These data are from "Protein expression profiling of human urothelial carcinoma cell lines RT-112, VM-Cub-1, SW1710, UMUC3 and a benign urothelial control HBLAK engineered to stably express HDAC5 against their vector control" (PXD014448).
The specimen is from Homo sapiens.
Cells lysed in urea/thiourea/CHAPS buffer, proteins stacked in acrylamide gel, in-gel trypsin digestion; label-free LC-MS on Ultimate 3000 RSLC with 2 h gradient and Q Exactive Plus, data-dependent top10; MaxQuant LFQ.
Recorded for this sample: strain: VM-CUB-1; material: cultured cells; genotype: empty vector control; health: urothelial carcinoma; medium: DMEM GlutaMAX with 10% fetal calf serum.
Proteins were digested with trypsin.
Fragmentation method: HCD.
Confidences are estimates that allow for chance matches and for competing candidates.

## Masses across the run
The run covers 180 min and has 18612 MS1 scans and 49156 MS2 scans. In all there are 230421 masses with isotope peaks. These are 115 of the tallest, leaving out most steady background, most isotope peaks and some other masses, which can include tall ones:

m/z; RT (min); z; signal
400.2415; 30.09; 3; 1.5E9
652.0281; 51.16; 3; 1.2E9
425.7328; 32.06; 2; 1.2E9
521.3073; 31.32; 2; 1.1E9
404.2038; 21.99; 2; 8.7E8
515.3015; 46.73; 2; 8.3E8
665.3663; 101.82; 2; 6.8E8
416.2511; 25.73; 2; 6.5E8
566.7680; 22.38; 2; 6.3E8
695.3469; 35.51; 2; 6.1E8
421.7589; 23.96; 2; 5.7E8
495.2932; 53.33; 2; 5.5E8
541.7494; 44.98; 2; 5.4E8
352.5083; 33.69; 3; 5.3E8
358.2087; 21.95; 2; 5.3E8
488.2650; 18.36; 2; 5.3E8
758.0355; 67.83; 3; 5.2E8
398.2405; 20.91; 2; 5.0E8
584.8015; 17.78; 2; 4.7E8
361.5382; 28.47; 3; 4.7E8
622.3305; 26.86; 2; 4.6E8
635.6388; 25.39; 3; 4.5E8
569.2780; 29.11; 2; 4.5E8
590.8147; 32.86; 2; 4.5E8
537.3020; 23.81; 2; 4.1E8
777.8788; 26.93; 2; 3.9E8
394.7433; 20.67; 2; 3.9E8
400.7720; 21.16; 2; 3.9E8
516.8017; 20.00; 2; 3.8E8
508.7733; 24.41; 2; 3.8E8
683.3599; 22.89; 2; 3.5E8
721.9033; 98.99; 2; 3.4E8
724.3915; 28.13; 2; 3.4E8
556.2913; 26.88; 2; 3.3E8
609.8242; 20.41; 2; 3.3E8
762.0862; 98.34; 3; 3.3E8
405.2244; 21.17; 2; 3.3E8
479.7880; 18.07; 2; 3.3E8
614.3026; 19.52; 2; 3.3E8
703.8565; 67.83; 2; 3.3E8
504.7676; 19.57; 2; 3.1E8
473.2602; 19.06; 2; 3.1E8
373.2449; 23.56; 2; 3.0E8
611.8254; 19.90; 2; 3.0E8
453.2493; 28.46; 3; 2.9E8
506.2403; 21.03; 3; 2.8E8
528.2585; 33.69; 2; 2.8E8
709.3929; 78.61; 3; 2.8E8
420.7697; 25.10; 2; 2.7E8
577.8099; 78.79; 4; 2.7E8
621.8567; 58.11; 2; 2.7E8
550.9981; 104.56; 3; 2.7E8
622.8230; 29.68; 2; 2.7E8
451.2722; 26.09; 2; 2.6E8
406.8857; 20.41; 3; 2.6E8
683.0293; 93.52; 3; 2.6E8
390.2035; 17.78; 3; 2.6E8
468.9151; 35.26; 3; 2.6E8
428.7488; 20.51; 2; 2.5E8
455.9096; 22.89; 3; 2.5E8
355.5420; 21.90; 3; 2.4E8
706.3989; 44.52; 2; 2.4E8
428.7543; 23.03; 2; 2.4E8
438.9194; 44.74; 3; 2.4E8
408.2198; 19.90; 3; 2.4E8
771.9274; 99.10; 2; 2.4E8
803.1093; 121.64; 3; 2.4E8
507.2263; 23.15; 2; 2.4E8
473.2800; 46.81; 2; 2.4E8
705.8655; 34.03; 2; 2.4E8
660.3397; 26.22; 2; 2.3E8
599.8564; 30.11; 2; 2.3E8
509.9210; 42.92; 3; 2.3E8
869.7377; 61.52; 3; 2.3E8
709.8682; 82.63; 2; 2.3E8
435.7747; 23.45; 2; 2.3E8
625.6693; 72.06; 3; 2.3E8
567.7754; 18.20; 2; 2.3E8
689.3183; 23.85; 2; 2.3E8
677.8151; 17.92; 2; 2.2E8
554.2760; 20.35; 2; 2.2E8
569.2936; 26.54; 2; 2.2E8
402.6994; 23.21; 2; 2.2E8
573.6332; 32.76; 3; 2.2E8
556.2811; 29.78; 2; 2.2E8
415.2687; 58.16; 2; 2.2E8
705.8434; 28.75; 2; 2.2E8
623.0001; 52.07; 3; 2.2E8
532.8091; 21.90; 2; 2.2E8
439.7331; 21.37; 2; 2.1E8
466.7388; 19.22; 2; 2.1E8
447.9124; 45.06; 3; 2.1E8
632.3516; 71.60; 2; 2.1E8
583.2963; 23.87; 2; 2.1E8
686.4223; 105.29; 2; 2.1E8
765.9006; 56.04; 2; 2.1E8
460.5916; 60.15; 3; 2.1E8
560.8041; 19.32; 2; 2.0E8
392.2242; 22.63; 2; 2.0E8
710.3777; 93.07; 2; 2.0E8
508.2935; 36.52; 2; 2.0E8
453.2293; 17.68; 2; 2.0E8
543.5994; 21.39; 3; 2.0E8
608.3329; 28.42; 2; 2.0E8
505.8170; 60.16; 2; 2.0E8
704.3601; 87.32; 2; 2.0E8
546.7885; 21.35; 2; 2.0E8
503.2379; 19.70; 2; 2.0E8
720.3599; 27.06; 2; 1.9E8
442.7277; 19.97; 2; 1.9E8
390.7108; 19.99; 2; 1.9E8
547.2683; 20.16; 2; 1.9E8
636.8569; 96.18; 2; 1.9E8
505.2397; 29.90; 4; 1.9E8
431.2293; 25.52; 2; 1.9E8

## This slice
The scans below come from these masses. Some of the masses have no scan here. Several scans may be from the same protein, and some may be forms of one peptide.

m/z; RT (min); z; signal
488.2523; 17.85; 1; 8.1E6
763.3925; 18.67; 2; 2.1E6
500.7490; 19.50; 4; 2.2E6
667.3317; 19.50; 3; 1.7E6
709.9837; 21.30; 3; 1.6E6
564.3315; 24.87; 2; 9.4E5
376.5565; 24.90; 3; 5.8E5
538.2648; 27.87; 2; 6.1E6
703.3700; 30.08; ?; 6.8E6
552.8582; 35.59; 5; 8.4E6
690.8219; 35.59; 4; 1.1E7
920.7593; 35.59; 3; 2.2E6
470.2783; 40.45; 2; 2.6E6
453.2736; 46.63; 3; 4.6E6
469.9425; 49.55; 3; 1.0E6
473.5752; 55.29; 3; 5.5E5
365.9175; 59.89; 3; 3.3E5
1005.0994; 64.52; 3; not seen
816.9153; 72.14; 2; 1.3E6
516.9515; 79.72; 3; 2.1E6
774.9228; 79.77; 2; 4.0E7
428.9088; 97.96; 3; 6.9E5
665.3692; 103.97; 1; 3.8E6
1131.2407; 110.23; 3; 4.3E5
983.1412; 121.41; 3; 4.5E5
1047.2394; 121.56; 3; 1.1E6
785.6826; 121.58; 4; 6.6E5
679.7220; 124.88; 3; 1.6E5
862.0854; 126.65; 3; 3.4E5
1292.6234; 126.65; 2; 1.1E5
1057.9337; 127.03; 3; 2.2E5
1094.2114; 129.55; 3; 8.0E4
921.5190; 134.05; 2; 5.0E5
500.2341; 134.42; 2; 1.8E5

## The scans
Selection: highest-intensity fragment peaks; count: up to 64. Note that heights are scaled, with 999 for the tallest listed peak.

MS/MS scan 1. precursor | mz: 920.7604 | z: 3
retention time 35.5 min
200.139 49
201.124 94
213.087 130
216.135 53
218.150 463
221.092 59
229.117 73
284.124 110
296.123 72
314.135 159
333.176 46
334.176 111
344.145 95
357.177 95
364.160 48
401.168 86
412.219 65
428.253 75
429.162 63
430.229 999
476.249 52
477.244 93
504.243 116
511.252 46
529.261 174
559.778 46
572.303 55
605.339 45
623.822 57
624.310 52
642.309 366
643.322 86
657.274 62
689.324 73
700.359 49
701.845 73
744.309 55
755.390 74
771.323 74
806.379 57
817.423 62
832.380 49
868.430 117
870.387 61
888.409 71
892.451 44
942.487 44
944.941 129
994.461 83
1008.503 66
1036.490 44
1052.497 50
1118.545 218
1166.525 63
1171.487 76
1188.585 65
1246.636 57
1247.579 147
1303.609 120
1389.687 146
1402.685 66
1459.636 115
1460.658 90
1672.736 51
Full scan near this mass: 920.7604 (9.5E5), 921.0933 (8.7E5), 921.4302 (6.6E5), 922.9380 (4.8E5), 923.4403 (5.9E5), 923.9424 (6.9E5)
Annotated peaks:
y_2 218.15
y_3 333.18
y_4 430.23
y_6 642.31
y_7 755.39
y_8 892.45
y_9²⁺ 511.25
y_10 1118.55
y_10²⁺ 559.78
y_11 1246.64
y_11²⁺ 623.82
y_16²⁺ 944.94
y_18²⁺ 1052.50
y_21³⁺ 806.38
b_2 229.12
b_3 344.15
b_6 657.27
b_7 744.31
b_15²⁺ 870.39
y_2-H2O 200.14
y_4-H2O 412.22
a_2 201.12
internal-DP 213.09
internal-SK 216.14
internal-PDA 284.12
internal-DPT-H2O 296.12
internal-DPT 314.14
internal-PEH 364.16
internal-PTDS 401.17
internal-DDPT 429.16
internal-PEHI 477.24
internal-PTDSK 529.26
internal-PEHIPD 689.32
Peptide: IDDPTDSKPEDWDKPEHIPDPDAK (prob. 99%)
Source protein: Calreticulin (CALR, P27797)

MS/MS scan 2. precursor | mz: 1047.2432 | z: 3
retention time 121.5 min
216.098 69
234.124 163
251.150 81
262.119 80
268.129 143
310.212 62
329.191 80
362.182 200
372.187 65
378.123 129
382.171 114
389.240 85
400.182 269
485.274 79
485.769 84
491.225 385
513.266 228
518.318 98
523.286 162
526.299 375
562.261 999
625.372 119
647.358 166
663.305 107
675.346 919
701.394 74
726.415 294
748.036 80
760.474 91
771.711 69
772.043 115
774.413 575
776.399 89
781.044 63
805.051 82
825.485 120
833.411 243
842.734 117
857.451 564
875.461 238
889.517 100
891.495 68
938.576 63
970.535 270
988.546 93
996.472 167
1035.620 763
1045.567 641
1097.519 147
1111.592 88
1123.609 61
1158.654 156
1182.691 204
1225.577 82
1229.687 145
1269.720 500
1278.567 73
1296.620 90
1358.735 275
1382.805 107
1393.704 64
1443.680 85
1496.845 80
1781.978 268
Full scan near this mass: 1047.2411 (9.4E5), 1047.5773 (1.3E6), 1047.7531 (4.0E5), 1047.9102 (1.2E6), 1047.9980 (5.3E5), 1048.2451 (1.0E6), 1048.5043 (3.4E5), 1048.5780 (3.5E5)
Annotated peaks:
y_3 389.24
y_4 526.30
y_5 625.37
y_6 726.42
y_7 825.49
y_9 1035.62
y_9²⁺ 518.32
y_10 1182.69
y_11 1269.72
y_12 1382.81
y_13 1496.85
y_16 1781.98
y_16²⁺ 891.50
b_3 362.18
b_4 491.23
b_5 562.26
b_6 675.35
b_7 774.41
b_8 875.46
b_9 988.55
b_10 1045.57
b_10²⁺ 523.29
b_11 1158.65
b_12 1229.69
b_13 1358.74
b_8-H2O 857.45
b_9-H2O 970.54
b_9-H2O²⁺ 485.77
internal-TN 216.10
internal-LH 251.15
internal-PLV 310.21
internal-PSTN 400.18
internal-PSTNI 513.27
Peptide: (-17.03)-QLHEAIVTLGLAEPSTNISFPLVTVHLEK (prob. 99%)
Source protein: Leucine-rich PPR motif-containing protein, mitochondrial (LRPPRC, P42704)

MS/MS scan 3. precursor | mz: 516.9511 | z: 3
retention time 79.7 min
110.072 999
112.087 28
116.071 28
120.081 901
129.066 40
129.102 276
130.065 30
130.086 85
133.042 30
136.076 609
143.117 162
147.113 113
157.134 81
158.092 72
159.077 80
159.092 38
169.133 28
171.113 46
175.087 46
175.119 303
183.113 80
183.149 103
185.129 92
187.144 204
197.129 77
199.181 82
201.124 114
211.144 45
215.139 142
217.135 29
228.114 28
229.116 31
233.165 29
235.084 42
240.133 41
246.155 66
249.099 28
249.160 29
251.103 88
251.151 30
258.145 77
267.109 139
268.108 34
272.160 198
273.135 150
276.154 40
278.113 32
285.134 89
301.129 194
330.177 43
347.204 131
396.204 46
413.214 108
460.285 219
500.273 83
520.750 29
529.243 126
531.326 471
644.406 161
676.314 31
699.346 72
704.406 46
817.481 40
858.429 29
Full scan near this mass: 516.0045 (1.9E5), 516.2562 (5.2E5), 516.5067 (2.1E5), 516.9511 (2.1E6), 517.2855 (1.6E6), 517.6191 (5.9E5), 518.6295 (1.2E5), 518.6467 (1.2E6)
Annotated peaks:
y_1 175.12
y_2 246.16
y_3 347.20
y_4 460.29
y_5 531.33
y_6 644.41
b_2 159.08
b_3 272.16
b_5 500.27
y_1-NH3 158.09
y_3-NH3 330.18
R-NH3 immonium 112.09
Y immonium 136.08
Peptide: TGLIDYNQLALTAR (prob. 99%)
Source protein: Serine hydroxymethyltransferase, mitochondrial (SHMT2, P34897)

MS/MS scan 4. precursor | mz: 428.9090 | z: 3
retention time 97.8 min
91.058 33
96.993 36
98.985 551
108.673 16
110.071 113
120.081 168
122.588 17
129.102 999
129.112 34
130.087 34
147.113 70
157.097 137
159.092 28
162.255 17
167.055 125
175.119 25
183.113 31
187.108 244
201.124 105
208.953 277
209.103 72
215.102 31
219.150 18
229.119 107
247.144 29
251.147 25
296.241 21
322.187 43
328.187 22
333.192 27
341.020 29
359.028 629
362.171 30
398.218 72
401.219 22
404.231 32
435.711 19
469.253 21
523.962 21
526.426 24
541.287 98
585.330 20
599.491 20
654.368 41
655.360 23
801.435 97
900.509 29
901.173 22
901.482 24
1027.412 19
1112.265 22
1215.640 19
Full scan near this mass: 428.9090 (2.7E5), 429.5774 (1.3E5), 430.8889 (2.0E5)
Annotated peaks:
y_1 147.11
y_2 333.19
y_3 404.23
y_4 541.29
y_5 654.37
y_6 801.44
y_6²⁺ 401.22
y_7 900.51
b_2 157.10
y_1-NH3 130.09
a_2 129.10
internal-LHA 322.19
internal-VID 328.19
internal-DVF 362.17
internal-FLH 398.22
internal-FLHA 469.25
H immonium 110.07
F immonium 120.08
W immonium 159.09
Peptide: GVIDVFLHAWK (prob. 99%)
Source protein: Endoplasmic reticulum mannosyl-oligosaccharide 1,2-alpha-mannosidase (MAN1B1, Q9UKM7)

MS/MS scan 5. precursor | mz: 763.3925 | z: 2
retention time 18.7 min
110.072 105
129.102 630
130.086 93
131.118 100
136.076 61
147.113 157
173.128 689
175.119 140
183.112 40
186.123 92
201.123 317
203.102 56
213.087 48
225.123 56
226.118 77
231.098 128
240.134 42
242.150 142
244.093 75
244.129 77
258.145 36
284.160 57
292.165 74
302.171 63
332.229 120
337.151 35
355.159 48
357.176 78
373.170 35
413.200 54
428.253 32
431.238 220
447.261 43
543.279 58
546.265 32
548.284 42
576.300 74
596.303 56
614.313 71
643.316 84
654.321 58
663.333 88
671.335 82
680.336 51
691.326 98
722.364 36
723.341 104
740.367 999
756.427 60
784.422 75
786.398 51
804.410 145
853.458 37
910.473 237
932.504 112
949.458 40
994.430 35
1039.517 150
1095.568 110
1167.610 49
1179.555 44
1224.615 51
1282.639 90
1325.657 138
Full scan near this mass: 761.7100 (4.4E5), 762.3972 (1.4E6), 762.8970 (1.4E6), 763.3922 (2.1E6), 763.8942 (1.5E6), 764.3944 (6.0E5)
Annotated peaks:
y_1 147.11
y_3 332.23
y_5 576.30
y_6 691.33
y_7 804.41
y_8 932.50
y_9 1095.57
y_9²⁺ 548.28
y_10 1224.62
y_11 1325.66
y_11²⁺ 663.33
b_2 201.12
b_3 302.17
y_1-H2O 129.10
y_1-NH3 130.09
y_7-H2O 786.40
y_11-H2O²⁺ 654.32
b_2-H2O 183.11
b_3-H2O 284.16
b_4-H2O 413.20
a_2 173.13
Y immonium 136.08
Peptide: TVTEYKIDEDGKK (prob. 99%)
Source protein: Eukaryotic translation initiation factor 3 subunit G (EIF3G, O75821)

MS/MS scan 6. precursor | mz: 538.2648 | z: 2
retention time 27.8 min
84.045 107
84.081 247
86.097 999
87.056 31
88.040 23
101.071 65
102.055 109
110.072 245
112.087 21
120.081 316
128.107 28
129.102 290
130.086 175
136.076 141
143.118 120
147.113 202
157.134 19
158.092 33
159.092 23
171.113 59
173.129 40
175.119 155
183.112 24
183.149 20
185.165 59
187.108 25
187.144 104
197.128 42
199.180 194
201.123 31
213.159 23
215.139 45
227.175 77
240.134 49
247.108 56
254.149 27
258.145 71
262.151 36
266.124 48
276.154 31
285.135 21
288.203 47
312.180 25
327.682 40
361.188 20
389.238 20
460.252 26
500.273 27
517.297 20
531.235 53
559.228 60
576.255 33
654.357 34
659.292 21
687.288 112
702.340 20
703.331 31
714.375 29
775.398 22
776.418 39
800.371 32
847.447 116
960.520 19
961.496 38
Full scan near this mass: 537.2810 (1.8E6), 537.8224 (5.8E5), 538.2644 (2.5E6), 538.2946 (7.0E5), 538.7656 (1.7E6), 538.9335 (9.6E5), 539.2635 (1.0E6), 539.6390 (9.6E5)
Annotated peaks:
y_1 147.11
y_2 276.15
y_3 389.24
y_4 517.30
y_5 654.36
y_5²⁺ 327.68
b_4 559.23
b_5 687.29
b_6 800.37
y_1-H2O 129.10
y_1-NH3 130.09
y_2-H2O 258.15
y_4-NH3 500.27
a_1 84.05
a_2 247.11
a_4 531.24
a_5 659.29
internal-HQ 266.12
internal-FH 285.14
internal-YFHQ 576.26
K-NH3 immonium 84.08
L/I immonium 86.10
Q immonium 101.07
E immonium 102.06
H immonium 110.07
F immonium 120.08
Y immonium 136.08
Peptide: (-17.03)-QYFHQLEK (prob. 99%)
Source protein: Leucine-rich PPR motif-containing protein, mitochondrial (LRPPRC, P42704)

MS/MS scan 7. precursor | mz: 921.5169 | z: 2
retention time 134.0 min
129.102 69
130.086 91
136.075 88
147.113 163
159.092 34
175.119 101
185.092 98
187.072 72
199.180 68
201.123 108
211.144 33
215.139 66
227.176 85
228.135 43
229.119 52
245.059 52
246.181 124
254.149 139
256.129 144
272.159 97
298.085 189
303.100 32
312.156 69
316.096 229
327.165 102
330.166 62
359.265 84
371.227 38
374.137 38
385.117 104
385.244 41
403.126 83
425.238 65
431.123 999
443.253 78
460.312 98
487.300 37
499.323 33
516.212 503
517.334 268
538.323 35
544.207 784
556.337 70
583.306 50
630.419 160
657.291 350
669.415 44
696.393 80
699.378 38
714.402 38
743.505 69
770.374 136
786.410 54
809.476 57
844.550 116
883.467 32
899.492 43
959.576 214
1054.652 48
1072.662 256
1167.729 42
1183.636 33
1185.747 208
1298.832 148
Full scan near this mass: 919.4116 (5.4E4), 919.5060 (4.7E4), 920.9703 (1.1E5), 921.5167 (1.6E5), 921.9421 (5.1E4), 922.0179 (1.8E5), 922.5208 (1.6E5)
Annotated peaks:
y_1 147.11
y_2 246.18
y_3 359.27
y_4 460.31
y_5 517.33
y_6 630.42
y_7 743.51
y_8 844.55
y_9 959.58
y_10 1072.66
y_11 1185.75
y_12 1298.83
b_2 245.06
b_3 316.10
b_4 431.12
b_5 544.21
b_6 657.29
b_7 770.37
b_8 883.47
y_1-H2O 129.10
y_1-NH3 130.09
y_5-H2O 499.32
y_10-H2O 1054.65
y_11-H2O 1167.73
b_3-H2O 298.09
a_4 403.13
a_5 516.21
internal-AD 187.07
internal-IL-CO 199.18
internal-DI-CO 201.12
internal-TL 215.14
internal-IL 227.18
internal-DI 229.12
internal-LGT-H2O 254.15
internal-LGT 272.16
internal-LDT-H2O 312.16
internal-LDT 330.17
internal-GTLV 371.23
internal-TLLG 385.24
internal-LLDT 443.25
Peptide: C(+39.99)TADILLLDTLLGTLVK (prob. 75%); alternatively something else (prob. 25%)
Source protein: E3 ubiquitin-protein ligase UBR5 (UBR5, O95071), if the peptide is right

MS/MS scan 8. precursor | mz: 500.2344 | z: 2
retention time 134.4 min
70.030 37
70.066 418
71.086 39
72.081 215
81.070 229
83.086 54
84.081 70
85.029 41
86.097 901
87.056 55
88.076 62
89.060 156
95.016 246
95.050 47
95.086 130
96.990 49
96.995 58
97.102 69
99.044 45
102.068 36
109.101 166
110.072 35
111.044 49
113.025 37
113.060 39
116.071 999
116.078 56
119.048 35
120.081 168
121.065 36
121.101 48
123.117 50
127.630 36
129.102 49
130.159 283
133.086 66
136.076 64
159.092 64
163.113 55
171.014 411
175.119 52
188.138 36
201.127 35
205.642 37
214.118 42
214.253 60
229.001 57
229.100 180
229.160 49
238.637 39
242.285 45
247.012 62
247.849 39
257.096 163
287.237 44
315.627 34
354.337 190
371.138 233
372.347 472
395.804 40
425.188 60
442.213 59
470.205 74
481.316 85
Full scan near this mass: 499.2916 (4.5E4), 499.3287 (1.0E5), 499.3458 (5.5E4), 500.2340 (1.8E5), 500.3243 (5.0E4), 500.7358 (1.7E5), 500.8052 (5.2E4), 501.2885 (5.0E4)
Annotated peaks:
y_1 116.07
b_2 257.10
b_3 371.14
b_4 470.21
a_2 229.10
a_4 442.21
internal-NV 214.12
P immonium 70.07
V immonium 72.08
L/I immonium 86.10
N immonium 87.06
W immonium 159.09
Peptide: C(+39.99)LNVDWIP (prob. 25%); alternatively something else (prob. 75%)
Source protein: Prolyl endopeptidase (PREP, P48147), if the peptide is right

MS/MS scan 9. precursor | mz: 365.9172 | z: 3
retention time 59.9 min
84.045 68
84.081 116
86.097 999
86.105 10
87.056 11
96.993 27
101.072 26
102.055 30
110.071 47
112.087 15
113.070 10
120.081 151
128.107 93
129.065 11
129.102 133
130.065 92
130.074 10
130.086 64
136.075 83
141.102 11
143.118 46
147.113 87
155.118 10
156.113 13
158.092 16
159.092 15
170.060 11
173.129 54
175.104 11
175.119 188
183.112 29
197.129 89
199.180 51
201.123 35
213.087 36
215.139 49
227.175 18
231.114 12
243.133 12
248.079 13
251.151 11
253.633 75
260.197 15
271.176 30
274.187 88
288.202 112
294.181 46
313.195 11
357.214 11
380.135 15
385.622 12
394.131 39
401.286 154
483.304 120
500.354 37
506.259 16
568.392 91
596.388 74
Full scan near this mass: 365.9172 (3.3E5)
Annotated peaks:
y_1 175.12
y_2 288.20
y_3 401.29
y_4 500.35
b_2 313.20
b_4 483.30
b_5 596.39
y_1-NH3 158.09
y_2-NH3 271.18
a_5 568.39
internal-LL-CO 199.18
internal-LL 227.18
L/I immonium 86.10
R-NH3 immonium 112.09
Peptide: (+57.02)-RVLGLVLLR (prob. 65%); alternatively something else (prob. 35%)
Source protein: Small nuclear ribonucleoprotein-associated proteins B and B' (SNRPB, P14678) (or a close relative), if the peptide is right

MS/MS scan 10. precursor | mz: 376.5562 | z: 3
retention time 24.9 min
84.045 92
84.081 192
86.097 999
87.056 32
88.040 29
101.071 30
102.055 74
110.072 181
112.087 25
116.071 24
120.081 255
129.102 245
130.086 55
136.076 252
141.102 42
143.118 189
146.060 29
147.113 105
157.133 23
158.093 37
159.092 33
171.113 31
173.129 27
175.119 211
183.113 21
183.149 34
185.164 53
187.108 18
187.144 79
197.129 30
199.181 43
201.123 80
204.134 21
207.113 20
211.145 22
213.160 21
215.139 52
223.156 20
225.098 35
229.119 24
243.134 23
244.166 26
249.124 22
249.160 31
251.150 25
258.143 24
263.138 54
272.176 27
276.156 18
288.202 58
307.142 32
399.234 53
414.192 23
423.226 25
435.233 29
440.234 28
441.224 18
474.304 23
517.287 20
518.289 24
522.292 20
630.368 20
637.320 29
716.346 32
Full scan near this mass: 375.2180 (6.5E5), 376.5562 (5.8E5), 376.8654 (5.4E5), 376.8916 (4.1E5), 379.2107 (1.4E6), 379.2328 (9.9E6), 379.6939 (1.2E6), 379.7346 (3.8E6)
Annotated peaks:
y_1 175.12
y_2 288.20
y_5 630.37
b_3 399.23
y_1-NH3 158.09
E-H2O immonium 84.05
L/I immonium 86.10
N immonium 87.06
E immonium 102.06
R-NH3 immonium 112.09
Peptide: RIEVNVELR (prob. 98%)
Source protein: Importin subunit alpha-1 (KPNA2, P52292)

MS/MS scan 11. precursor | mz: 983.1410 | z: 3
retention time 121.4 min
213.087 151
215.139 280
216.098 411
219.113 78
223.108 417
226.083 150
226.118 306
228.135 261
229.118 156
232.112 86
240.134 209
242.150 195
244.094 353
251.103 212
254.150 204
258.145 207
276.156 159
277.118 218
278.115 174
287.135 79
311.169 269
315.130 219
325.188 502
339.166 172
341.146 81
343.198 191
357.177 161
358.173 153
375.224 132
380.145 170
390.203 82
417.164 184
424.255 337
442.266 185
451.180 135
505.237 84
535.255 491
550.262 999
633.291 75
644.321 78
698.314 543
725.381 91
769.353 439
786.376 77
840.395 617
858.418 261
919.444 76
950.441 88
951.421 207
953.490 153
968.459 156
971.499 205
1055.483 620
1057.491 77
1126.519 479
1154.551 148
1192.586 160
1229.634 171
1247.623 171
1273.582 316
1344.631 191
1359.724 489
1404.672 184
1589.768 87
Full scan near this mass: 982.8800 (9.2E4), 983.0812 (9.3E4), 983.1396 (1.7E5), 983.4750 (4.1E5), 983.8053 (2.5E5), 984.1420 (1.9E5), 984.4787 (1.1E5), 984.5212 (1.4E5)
Annotated peaks:
y_2 276.16
y_3 375.22
y_4 535.26
y_5 698.31
y_6 769.35
y_7 840.40
y_8 968.46
y_9 1055.48
y_10 1126.52
y_11 1273.58
y_12 1344.63
b_3 242.15
b_4 343.20
b_5 442.27
b_7 644.32
b_9 858.42
b_10 971.50
b_12 1247.62
y_2-H2O 258.15
y_5-NH3²⁺ 341.15
y_8-H2O 950.44
y_8-NH3 951.42
b_4-H2O 325.19
b_5-H2O 424.26
b_8-H2O 725.38
b_10-H2O 953.49
internal-LT 215.14
internal-SQ 216.10
internal-AF 219.11
internal-NE-H2O 226.08
internal-IN 228.14
internal-DI 229.12
internal-NE 244.09
internal-FE 277.12
internal-ASQ 287.14
internal-NEA 315.13
internal-EIN-H2O 339.17
internal-EIN 357.18
internal-ASQA 358.17
internal-IFE 390.20
internal-SDVD 417.16
Peptide: AGLTVSDVDIFEINEAFASQAAYC(+57.02)VEK (prob. 99%)
Source protein: 3-ketoacyl-CoA thiolase, peroxisomal (ACAA1, P09110)

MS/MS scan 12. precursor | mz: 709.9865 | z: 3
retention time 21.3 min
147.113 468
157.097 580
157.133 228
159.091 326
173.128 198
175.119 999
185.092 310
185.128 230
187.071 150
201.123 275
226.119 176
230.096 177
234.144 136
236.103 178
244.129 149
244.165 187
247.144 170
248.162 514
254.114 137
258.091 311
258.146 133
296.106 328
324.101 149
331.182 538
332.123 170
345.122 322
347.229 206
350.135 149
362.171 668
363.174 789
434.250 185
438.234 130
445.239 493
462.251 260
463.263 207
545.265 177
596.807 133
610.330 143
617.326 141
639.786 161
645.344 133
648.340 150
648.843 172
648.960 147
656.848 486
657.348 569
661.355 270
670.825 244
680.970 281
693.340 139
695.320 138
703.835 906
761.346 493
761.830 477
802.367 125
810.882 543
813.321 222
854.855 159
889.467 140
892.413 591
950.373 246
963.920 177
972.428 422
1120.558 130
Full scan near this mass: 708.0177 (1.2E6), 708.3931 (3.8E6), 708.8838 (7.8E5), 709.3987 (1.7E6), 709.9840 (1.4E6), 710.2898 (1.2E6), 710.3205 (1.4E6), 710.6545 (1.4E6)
Annotated peaks:
y_1 175.12
y_5 661.36
y_5²⁺ 331.18
y_7 889.47
y_7²⁺ 445.24
y_10²⁺ 639.79
y_11²⁺ 703.84
y_12²⁺ 761.35
y_13²⁺ 810.88
y_14²⁺ 892.41
y_15²⁺ 972.43
y_16³⁺ 680.97
b_2 185.09
b_3 345.12
y_4-NH3 545.27
y_11-NH3²⁺ 695.32
y_13-NH3²⁺ 802.37
y_15-NH3²⁺ 963.92
a_2 157.10
Peptide: SPC(+57.02)YVDKNC(+57.02)DLDVAC(+57.02)RR (prob. 99%)
Source protein: Aldehyde dehydrogenase, dimeric NADP-preferring (ALDH3A1, P30838)

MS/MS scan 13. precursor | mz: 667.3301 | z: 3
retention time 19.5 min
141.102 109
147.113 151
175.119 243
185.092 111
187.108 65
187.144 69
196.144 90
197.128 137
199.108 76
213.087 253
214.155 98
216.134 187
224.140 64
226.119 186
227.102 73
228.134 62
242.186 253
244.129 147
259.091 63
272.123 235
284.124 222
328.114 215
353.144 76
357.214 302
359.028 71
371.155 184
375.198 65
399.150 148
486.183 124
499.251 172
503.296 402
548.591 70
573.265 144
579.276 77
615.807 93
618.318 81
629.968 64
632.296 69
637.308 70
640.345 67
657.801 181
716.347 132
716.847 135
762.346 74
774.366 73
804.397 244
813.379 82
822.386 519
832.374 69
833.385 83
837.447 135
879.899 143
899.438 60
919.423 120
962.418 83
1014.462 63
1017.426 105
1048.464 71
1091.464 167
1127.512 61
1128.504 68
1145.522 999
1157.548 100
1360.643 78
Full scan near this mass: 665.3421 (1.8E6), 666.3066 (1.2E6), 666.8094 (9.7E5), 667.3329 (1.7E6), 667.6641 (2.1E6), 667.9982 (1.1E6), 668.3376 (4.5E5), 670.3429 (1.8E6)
Annotated peaks:
y_1 147.11
y_4 503.30
y_5 618.32
y_6 804.40
y_7 919.42
y_8 1048.46
y_9 1145.52
y_9²⁺ 573.27
y_10²⁺ 637.31
y_11 1360.64
y_12²⁺ 716.35
y_14²⁺ 822.39
y_14³⁺ 548.59
y_15²⁺ 879.90
b_2 242.19
b_3 357.21
y_9-H2O 1127.51
y_9-NH3 1128.50
y_14-H2O²⁺ 813.38
b_8-H2O 837.45
internal-DP-CO 185.09
internal-PE-CO 199.11
internal-DP 213.09
internal-SK 216.13
internal-PE 227.10
internal-KD 244.13
internal-PDA 284.12
internal-DPD 328.11
internal-PDAS 371.16
internal-DPDA 399.15
internal-PDASK 499.25
y_12²⁺ isotope 716.85
Peptide: IKDPDASKPEDWDERAK (prob. 99%)
Source protein: Calreticulin (CALR, P27797)

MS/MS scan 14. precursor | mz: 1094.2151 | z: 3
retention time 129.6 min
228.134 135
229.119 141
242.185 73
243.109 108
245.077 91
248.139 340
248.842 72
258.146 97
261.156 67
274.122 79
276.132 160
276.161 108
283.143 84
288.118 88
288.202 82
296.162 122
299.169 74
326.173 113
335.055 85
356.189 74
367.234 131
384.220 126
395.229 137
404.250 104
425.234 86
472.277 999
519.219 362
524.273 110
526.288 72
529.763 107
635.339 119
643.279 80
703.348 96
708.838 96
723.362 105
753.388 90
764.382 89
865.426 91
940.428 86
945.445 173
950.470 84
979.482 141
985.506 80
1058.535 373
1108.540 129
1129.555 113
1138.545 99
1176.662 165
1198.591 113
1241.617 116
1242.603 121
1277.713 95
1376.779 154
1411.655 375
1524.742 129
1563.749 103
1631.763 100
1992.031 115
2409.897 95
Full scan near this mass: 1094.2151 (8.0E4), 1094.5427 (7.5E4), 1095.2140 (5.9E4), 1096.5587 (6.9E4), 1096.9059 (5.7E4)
Annotated peaks:
y_4 472.28
y_5 635.34
y_6 764.38
y_7 865.43
y_8 979.48
y_13 1411.66
y_14 1524.74
b_2 276.13
b_5 519.22
b_7 703.35
b_9 945.45
b_10 1058.54
b_11 1129.56
y_2-H2O 258.15
y_9-H2O 1108.54
a_2 248.14
internal-VQ 228.13
internal-DI 229.12
internal-NQ 243.11
internal-ATD 288.12
internal-IAN 299.17
internal-PVE 326.17
Peptide: (+57.02)-AFAGDIANQLATDAVQILGGNGFNTEYPVEK (prob. 40%); alternatively something else (prob. 60%)
Source protein: Medium-chain specific acyl-CoA dehydrogenase, mitochondrial (ACADM, P11310), if the peptide is right

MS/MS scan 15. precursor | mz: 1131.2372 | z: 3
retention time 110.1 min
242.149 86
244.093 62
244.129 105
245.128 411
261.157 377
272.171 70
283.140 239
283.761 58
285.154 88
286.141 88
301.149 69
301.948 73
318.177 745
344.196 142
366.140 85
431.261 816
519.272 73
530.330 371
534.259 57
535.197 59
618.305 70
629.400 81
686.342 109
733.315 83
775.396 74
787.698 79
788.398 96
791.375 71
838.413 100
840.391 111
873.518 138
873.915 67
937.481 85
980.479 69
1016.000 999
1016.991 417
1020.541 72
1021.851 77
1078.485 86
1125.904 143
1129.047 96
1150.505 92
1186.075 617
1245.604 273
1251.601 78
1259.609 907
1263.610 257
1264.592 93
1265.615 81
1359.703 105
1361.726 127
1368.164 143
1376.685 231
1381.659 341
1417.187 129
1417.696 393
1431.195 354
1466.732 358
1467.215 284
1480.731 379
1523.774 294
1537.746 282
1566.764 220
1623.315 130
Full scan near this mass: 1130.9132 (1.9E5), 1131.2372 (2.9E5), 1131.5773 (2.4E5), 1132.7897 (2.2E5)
Annotated peaks:
y_2 261.16
y_3 318.18
y_4 431.26
y_5 530.33
y_6 629.40
y_8 873.52
b_9 1150.51
b_10 1263.61
b_11 1376.69
b_13²⁺ 788.40
b_17²⁺ 1016.00
b_19²⁺ 1129.05
b_20²⁺ 1186.08
b_21²⁺ 1259.61
b_23²⁺ 1381.66
b_24²⁺ 1431.20
b_25²⁺ 1480.73
y_2-NH3 244.13
y_3-NH3 301.15
b_10-H2O 1245.60
internal-IQ 242.15
internal-EN 244.09
internal-FP 245.13
internal-LGN 285.15
internal-PFV 344.20
Peptide: TLDSWRDEFLIQASPRDPENFPFVVLGNK isolated at M+1 (prob. 90%)
Source protein: Ras-related protein Rab-7a (RAB7A, P51149)

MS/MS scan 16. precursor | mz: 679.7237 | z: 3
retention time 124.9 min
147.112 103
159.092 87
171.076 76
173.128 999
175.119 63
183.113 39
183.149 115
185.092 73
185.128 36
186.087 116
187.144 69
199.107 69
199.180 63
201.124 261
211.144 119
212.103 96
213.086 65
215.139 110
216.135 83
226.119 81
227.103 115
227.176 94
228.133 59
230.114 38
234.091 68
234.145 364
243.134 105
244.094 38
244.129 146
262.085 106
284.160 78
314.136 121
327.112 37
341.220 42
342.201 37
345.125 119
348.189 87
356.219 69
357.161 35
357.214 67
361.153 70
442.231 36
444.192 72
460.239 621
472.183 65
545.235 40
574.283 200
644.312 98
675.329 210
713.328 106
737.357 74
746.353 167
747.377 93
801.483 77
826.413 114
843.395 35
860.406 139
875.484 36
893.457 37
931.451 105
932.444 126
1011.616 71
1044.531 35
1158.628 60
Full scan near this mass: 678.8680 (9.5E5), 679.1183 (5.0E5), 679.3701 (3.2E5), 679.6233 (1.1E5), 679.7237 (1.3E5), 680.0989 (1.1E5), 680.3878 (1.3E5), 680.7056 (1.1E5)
Annotated peaks:
y_1 147.11
y_2 234.15
y_3 348.19
y_7 801.48
y_9 1011.62
b_2 211.14
b_7 713.33
b_8 826.41
y_2-H2O 216.14
a_2 183.15
Peptide: IPC(+57.02)VDAGLISPLVQLLNSK (prob. 90%)
Source protein: Rap1 GTPase-GDP dissociation stimulator 1 (RAP1GDS1, P52306)

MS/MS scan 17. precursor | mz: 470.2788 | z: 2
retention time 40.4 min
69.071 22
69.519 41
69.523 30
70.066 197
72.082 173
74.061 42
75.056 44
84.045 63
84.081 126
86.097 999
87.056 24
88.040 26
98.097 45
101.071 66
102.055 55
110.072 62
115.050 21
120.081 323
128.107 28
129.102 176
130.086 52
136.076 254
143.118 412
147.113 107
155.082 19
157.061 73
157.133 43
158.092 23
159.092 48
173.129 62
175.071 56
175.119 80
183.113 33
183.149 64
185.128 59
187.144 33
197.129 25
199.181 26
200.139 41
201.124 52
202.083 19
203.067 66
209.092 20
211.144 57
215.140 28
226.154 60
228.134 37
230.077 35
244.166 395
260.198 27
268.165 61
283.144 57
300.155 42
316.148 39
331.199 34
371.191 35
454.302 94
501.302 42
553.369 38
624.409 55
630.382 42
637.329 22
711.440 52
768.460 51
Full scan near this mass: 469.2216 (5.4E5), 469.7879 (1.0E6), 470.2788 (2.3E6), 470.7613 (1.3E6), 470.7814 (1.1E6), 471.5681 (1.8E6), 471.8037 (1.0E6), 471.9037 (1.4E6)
Annotated peaks:
y_1 147.11
y_2 244.17
y_4 454.30
y_5 553.37
y_6 624.41
b_2 203.07
b_3 316.15
y_1-H2O 129.10
y_1-NH3 130.09
y_2-H2O 226.15
a_2 175.07
internal-IA-CO 157.13
internal-PI-CO 183.15
internal-IA 185.13
internal-VP 197.13
internal-PI 211.14
internal-AVP 268.17
internal-DIA 300.16
P immonium 70.07
V immonium 72.08
K-NH3 immonium 84.08
L/I immonium 86.10
D immonium 88.04
Peptide: SDIAVPIPK (prob. 99%)
Source protein: Quinone oxidoreductase (CRYZ, Q08257)

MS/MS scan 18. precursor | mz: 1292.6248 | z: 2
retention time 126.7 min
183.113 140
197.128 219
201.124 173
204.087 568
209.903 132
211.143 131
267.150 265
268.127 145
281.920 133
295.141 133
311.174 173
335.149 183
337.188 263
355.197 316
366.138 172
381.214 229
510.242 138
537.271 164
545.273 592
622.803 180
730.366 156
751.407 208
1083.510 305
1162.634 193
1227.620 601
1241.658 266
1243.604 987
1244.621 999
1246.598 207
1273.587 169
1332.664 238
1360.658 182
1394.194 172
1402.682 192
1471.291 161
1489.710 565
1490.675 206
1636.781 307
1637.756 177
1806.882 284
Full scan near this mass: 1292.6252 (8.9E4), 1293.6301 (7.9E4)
Annotated peaks:
y_3 381.21
y_6 751.41
y_9 1083.51
y_13 1489.71
y_14 1636.78
y_16 1806.88
b_2 295.14
b_13 1402.68
y_2-NH3 201.12
a_2 267.15
internal-GPVT 355.20
Peptide: FFEGPVTGIFSGYVNSMLQEYAK (prob. 90%)
Source protein: Exportin-2 (CSE1L, P55060)

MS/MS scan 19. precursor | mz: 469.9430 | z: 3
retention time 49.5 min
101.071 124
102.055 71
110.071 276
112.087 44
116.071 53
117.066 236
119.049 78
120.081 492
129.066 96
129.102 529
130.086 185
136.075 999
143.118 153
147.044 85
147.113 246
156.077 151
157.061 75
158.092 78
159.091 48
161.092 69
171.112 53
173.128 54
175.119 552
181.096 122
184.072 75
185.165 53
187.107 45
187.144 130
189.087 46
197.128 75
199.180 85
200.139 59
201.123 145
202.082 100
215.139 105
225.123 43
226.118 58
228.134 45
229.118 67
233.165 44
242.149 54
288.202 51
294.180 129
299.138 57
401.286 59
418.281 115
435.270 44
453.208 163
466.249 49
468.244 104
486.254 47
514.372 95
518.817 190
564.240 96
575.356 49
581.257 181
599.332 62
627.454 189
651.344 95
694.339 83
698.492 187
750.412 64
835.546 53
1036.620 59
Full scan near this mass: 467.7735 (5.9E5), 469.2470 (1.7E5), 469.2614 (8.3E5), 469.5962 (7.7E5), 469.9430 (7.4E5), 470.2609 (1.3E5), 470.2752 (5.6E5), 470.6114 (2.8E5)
Annotated peaks: nothing assigned
Peptide: no reliable match

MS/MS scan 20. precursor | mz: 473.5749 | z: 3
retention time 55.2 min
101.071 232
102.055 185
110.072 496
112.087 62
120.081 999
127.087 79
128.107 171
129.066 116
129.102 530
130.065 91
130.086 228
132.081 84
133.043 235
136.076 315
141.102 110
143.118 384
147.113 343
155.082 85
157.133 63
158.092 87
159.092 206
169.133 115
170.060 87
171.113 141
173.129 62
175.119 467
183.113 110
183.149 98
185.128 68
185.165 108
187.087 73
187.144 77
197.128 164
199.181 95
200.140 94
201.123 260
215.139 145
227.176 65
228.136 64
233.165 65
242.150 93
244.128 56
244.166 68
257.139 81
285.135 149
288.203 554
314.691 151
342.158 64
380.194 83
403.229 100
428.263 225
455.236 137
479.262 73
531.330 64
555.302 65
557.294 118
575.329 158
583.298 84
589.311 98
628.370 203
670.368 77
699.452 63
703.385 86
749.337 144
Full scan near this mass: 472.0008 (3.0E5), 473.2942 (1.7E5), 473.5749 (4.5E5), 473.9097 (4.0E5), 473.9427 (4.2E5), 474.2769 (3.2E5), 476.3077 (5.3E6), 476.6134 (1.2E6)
Annotated peaks:
y_1 175.12
y_2 288.20
y_3 403.23
y_4 589.31
y_5 749.34
b_2 244.13
b_5 557.29
b_6 670.37
y_1-NH3 158.09
E immonium 102.06
R-NH3 immonium 112.09
C(cam) immonium 133.04
W immonium 159.09
Peptide: KDAELLC(+57.02)WDLR (prob. 99%)
Source protein: Telomerase Cajal body protein 1 (WRAP53, Q9BUR4)

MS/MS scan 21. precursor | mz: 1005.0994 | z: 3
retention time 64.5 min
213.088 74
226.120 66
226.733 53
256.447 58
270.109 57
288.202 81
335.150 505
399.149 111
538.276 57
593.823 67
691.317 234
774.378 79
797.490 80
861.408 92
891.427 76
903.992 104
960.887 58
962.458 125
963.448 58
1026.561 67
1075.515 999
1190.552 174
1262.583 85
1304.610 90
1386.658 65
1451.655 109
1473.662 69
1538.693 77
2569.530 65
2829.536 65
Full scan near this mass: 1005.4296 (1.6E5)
Annotated peaks:
y_2 335.15
y_7 891.43
y_9 1075.52
y_10 1190.55
y_13 1473.66
b_7 691.32
internal-PD 213.09
internal-GPD 270.11
internal-PDAD 399.15
Peptide: FPGTSSNTNC(+57.02)QNSSGPDADPSSLLQDC(+57.02)R isolated at M+1 (prob. 55%); alternatively something else (prob. 45%)
Source protein: E3 ubiquitin-protein ligase UBR5 (UBR5, O95071), if the peptide is right

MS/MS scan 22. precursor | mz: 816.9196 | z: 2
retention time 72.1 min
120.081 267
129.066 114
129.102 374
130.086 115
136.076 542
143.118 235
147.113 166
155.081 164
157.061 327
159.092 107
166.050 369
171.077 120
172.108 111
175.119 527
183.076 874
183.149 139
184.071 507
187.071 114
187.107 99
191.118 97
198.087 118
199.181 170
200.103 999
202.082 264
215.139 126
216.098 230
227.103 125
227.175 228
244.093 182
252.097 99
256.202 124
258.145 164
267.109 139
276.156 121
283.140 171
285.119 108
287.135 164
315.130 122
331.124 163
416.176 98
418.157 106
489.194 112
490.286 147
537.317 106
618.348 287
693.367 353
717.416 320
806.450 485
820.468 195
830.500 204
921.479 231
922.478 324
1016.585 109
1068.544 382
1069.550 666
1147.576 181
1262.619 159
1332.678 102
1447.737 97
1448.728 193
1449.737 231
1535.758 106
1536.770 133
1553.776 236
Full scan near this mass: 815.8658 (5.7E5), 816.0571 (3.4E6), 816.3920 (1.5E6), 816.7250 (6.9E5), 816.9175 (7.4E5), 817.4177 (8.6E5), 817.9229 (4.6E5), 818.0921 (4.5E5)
Annotated peaks:
y_1 147.11
y_2 276.16
y_4 490.29
y_6 618.35
y_7 717.42
y_8 830.50
y_9 1016.59
y_12 1332.68
b_2 202.08
b_4 416.18
y_1-H2O 129.10
y_1-NH3 130.09
y_2-H2O 258.15
b_2-H2O 184.07
b_3-H2O 283.14
W immonium 159.09
Peptide: (+57.02)-GSVDSNWIVGATLEK (prob. 75%); alternatively something else (prob. 25%)
Source protein: Mitochondrial import receptor subunit TOM40 homolog (TOMM40, O96008), if the peptide is right

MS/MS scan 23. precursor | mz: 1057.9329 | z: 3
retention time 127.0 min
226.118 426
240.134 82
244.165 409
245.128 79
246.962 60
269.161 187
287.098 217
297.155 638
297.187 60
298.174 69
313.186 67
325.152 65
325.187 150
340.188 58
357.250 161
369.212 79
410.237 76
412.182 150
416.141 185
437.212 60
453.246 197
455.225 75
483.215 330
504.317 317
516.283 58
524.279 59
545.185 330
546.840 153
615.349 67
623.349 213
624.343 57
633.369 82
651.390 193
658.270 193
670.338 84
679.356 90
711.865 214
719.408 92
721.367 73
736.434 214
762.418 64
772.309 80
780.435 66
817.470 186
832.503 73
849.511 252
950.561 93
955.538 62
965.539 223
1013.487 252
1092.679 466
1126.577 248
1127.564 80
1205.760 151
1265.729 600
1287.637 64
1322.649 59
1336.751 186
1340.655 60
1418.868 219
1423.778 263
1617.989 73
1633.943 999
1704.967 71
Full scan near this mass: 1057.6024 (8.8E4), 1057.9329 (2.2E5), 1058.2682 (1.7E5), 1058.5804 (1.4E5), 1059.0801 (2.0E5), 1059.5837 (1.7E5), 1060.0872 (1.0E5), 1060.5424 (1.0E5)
Annotated peaks:
y_2 244.17
y_3 357.25
y_10 1092.68
y_10²⁺ 546.84
y_11 1205.76
y_14 1418.87
y_16 1617.99
b_9 1127.56
b_12 1340.66
b_13²⁺ 721.37
b_12-H2O 1322.65
Peptide: NDEELNK(+58.01)LLGGVTIAQGGVLPNIQAVLLPK (prob. 35%); alternatively something else (prob. 65%)
Source protein: Histone H2AX (H2AX, P16104) (or a close relative), if the peptide is right

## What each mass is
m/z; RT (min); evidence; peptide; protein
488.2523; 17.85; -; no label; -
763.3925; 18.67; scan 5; TVTEYKIDEDGKK; EIF3G
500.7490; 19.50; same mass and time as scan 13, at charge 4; IKDPDASKPEDWDERAK; CALR
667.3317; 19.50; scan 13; IKDPDASKPEDWDERAK; CALR
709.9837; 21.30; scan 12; SPC(+57.02)YVDKNC(+57.02)DLDVAC(+57.02)RR; ALDH3A1
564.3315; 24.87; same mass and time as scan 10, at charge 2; RIEVNVELR; KPNA2
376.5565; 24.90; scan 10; RIEVNVELR; KPNA2
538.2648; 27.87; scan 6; (-17.03)-QYFHQLEK; LRPPRC
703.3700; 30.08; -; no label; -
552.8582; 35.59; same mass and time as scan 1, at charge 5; IDDPTDSKPEDWDKPEHIPDPDAK; CALR
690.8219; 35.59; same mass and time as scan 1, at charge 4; IDDPTDSKPEDWDKPEHIPDPDAK; CALR
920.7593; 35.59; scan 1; IDDPTDSKPEDWDKPEHIPDPDAK; CALR
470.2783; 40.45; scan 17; SDIAVPIPK; CRYZ
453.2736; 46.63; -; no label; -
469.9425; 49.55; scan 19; no label; -
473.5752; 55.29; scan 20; KDAELLC(+57.02)WDLR; WRAP53
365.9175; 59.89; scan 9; (+57.02)-RVLGLVLLR (uncertain); SNRPB (or a close relative), if the peptide is right
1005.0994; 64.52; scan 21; FPGTSSNTNC(+57.02)QNSSGPDADPSSLLQDC(+57.02)R isolated at M+1 (uncertain); UBR5, if the peptide is right
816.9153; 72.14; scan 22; (+57.02)-GSVDSNWIVGATLEK (uncertain); TOMM40, if the peptide is right
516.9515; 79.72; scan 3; TGLIDYNQLALTAR; SHMT2
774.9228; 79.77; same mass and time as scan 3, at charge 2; TGLIDYNQLALTAR; SHMT2
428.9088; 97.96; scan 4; GVIDVFLHAWK; MAN1B1
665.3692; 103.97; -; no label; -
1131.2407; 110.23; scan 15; TLDSWRDEFLIQASPRDPENFPFVVLGNK isolated at M+1; RAB7A
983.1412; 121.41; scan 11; AGLTVSDVDIFEINEAFASQAAYC(+57.02)VEK; ACAA1
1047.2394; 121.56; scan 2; (-17.03)-QLHEAIVTLGLAEPSTNISFPLVTVHLEK; LRPPRC
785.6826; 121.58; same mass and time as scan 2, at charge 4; (-17.03)-QLHEAIVTLGLAEPSTNISFPLVTVHLEK; LRPPRC
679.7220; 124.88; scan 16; IPC(+57.02)VDAGLISPLVQLLNSK; RAP1GDS1
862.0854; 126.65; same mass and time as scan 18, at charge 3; FFEGPVTGIFSGYVNSMLQEYAK; CSE1L
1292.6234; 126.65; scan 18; FFEGPVTGIFSGYVNSMLQEYAK; CSE1L
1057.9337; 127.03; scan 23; NDEELNK(+58.01)LLGGVTIAQGGVLPNIQAVLLPK (only a guess); H2AX (or a close relative), if the peptide is right
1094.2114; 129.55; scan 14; (+57.02)-AFAGDIANQLATDAVQILGGNGFNTEYPVEK (only a guess); ACADM, if the peptide is right
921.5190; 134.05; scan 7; C(+39.99)TADILLLDTLLGTLVK (uncertain); UBR5, if the peptide is right
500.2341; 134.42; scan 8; C(+39.99)LNVDWIP (only a guess); PREP, if the peptide is right

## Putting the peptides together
- Scans 1 and 13: 2 peptides of Calreticulin (CALR, P27797). These scans cover residues 208-248 of its 417 residues.
- Scans 2 and 6: 2 peptides of Leucine-rich PPR motif-containing protein, mitochondrial (LRPPRC, P42704). These scans cover residues 606-613 and 807-835 of its 1394 residues.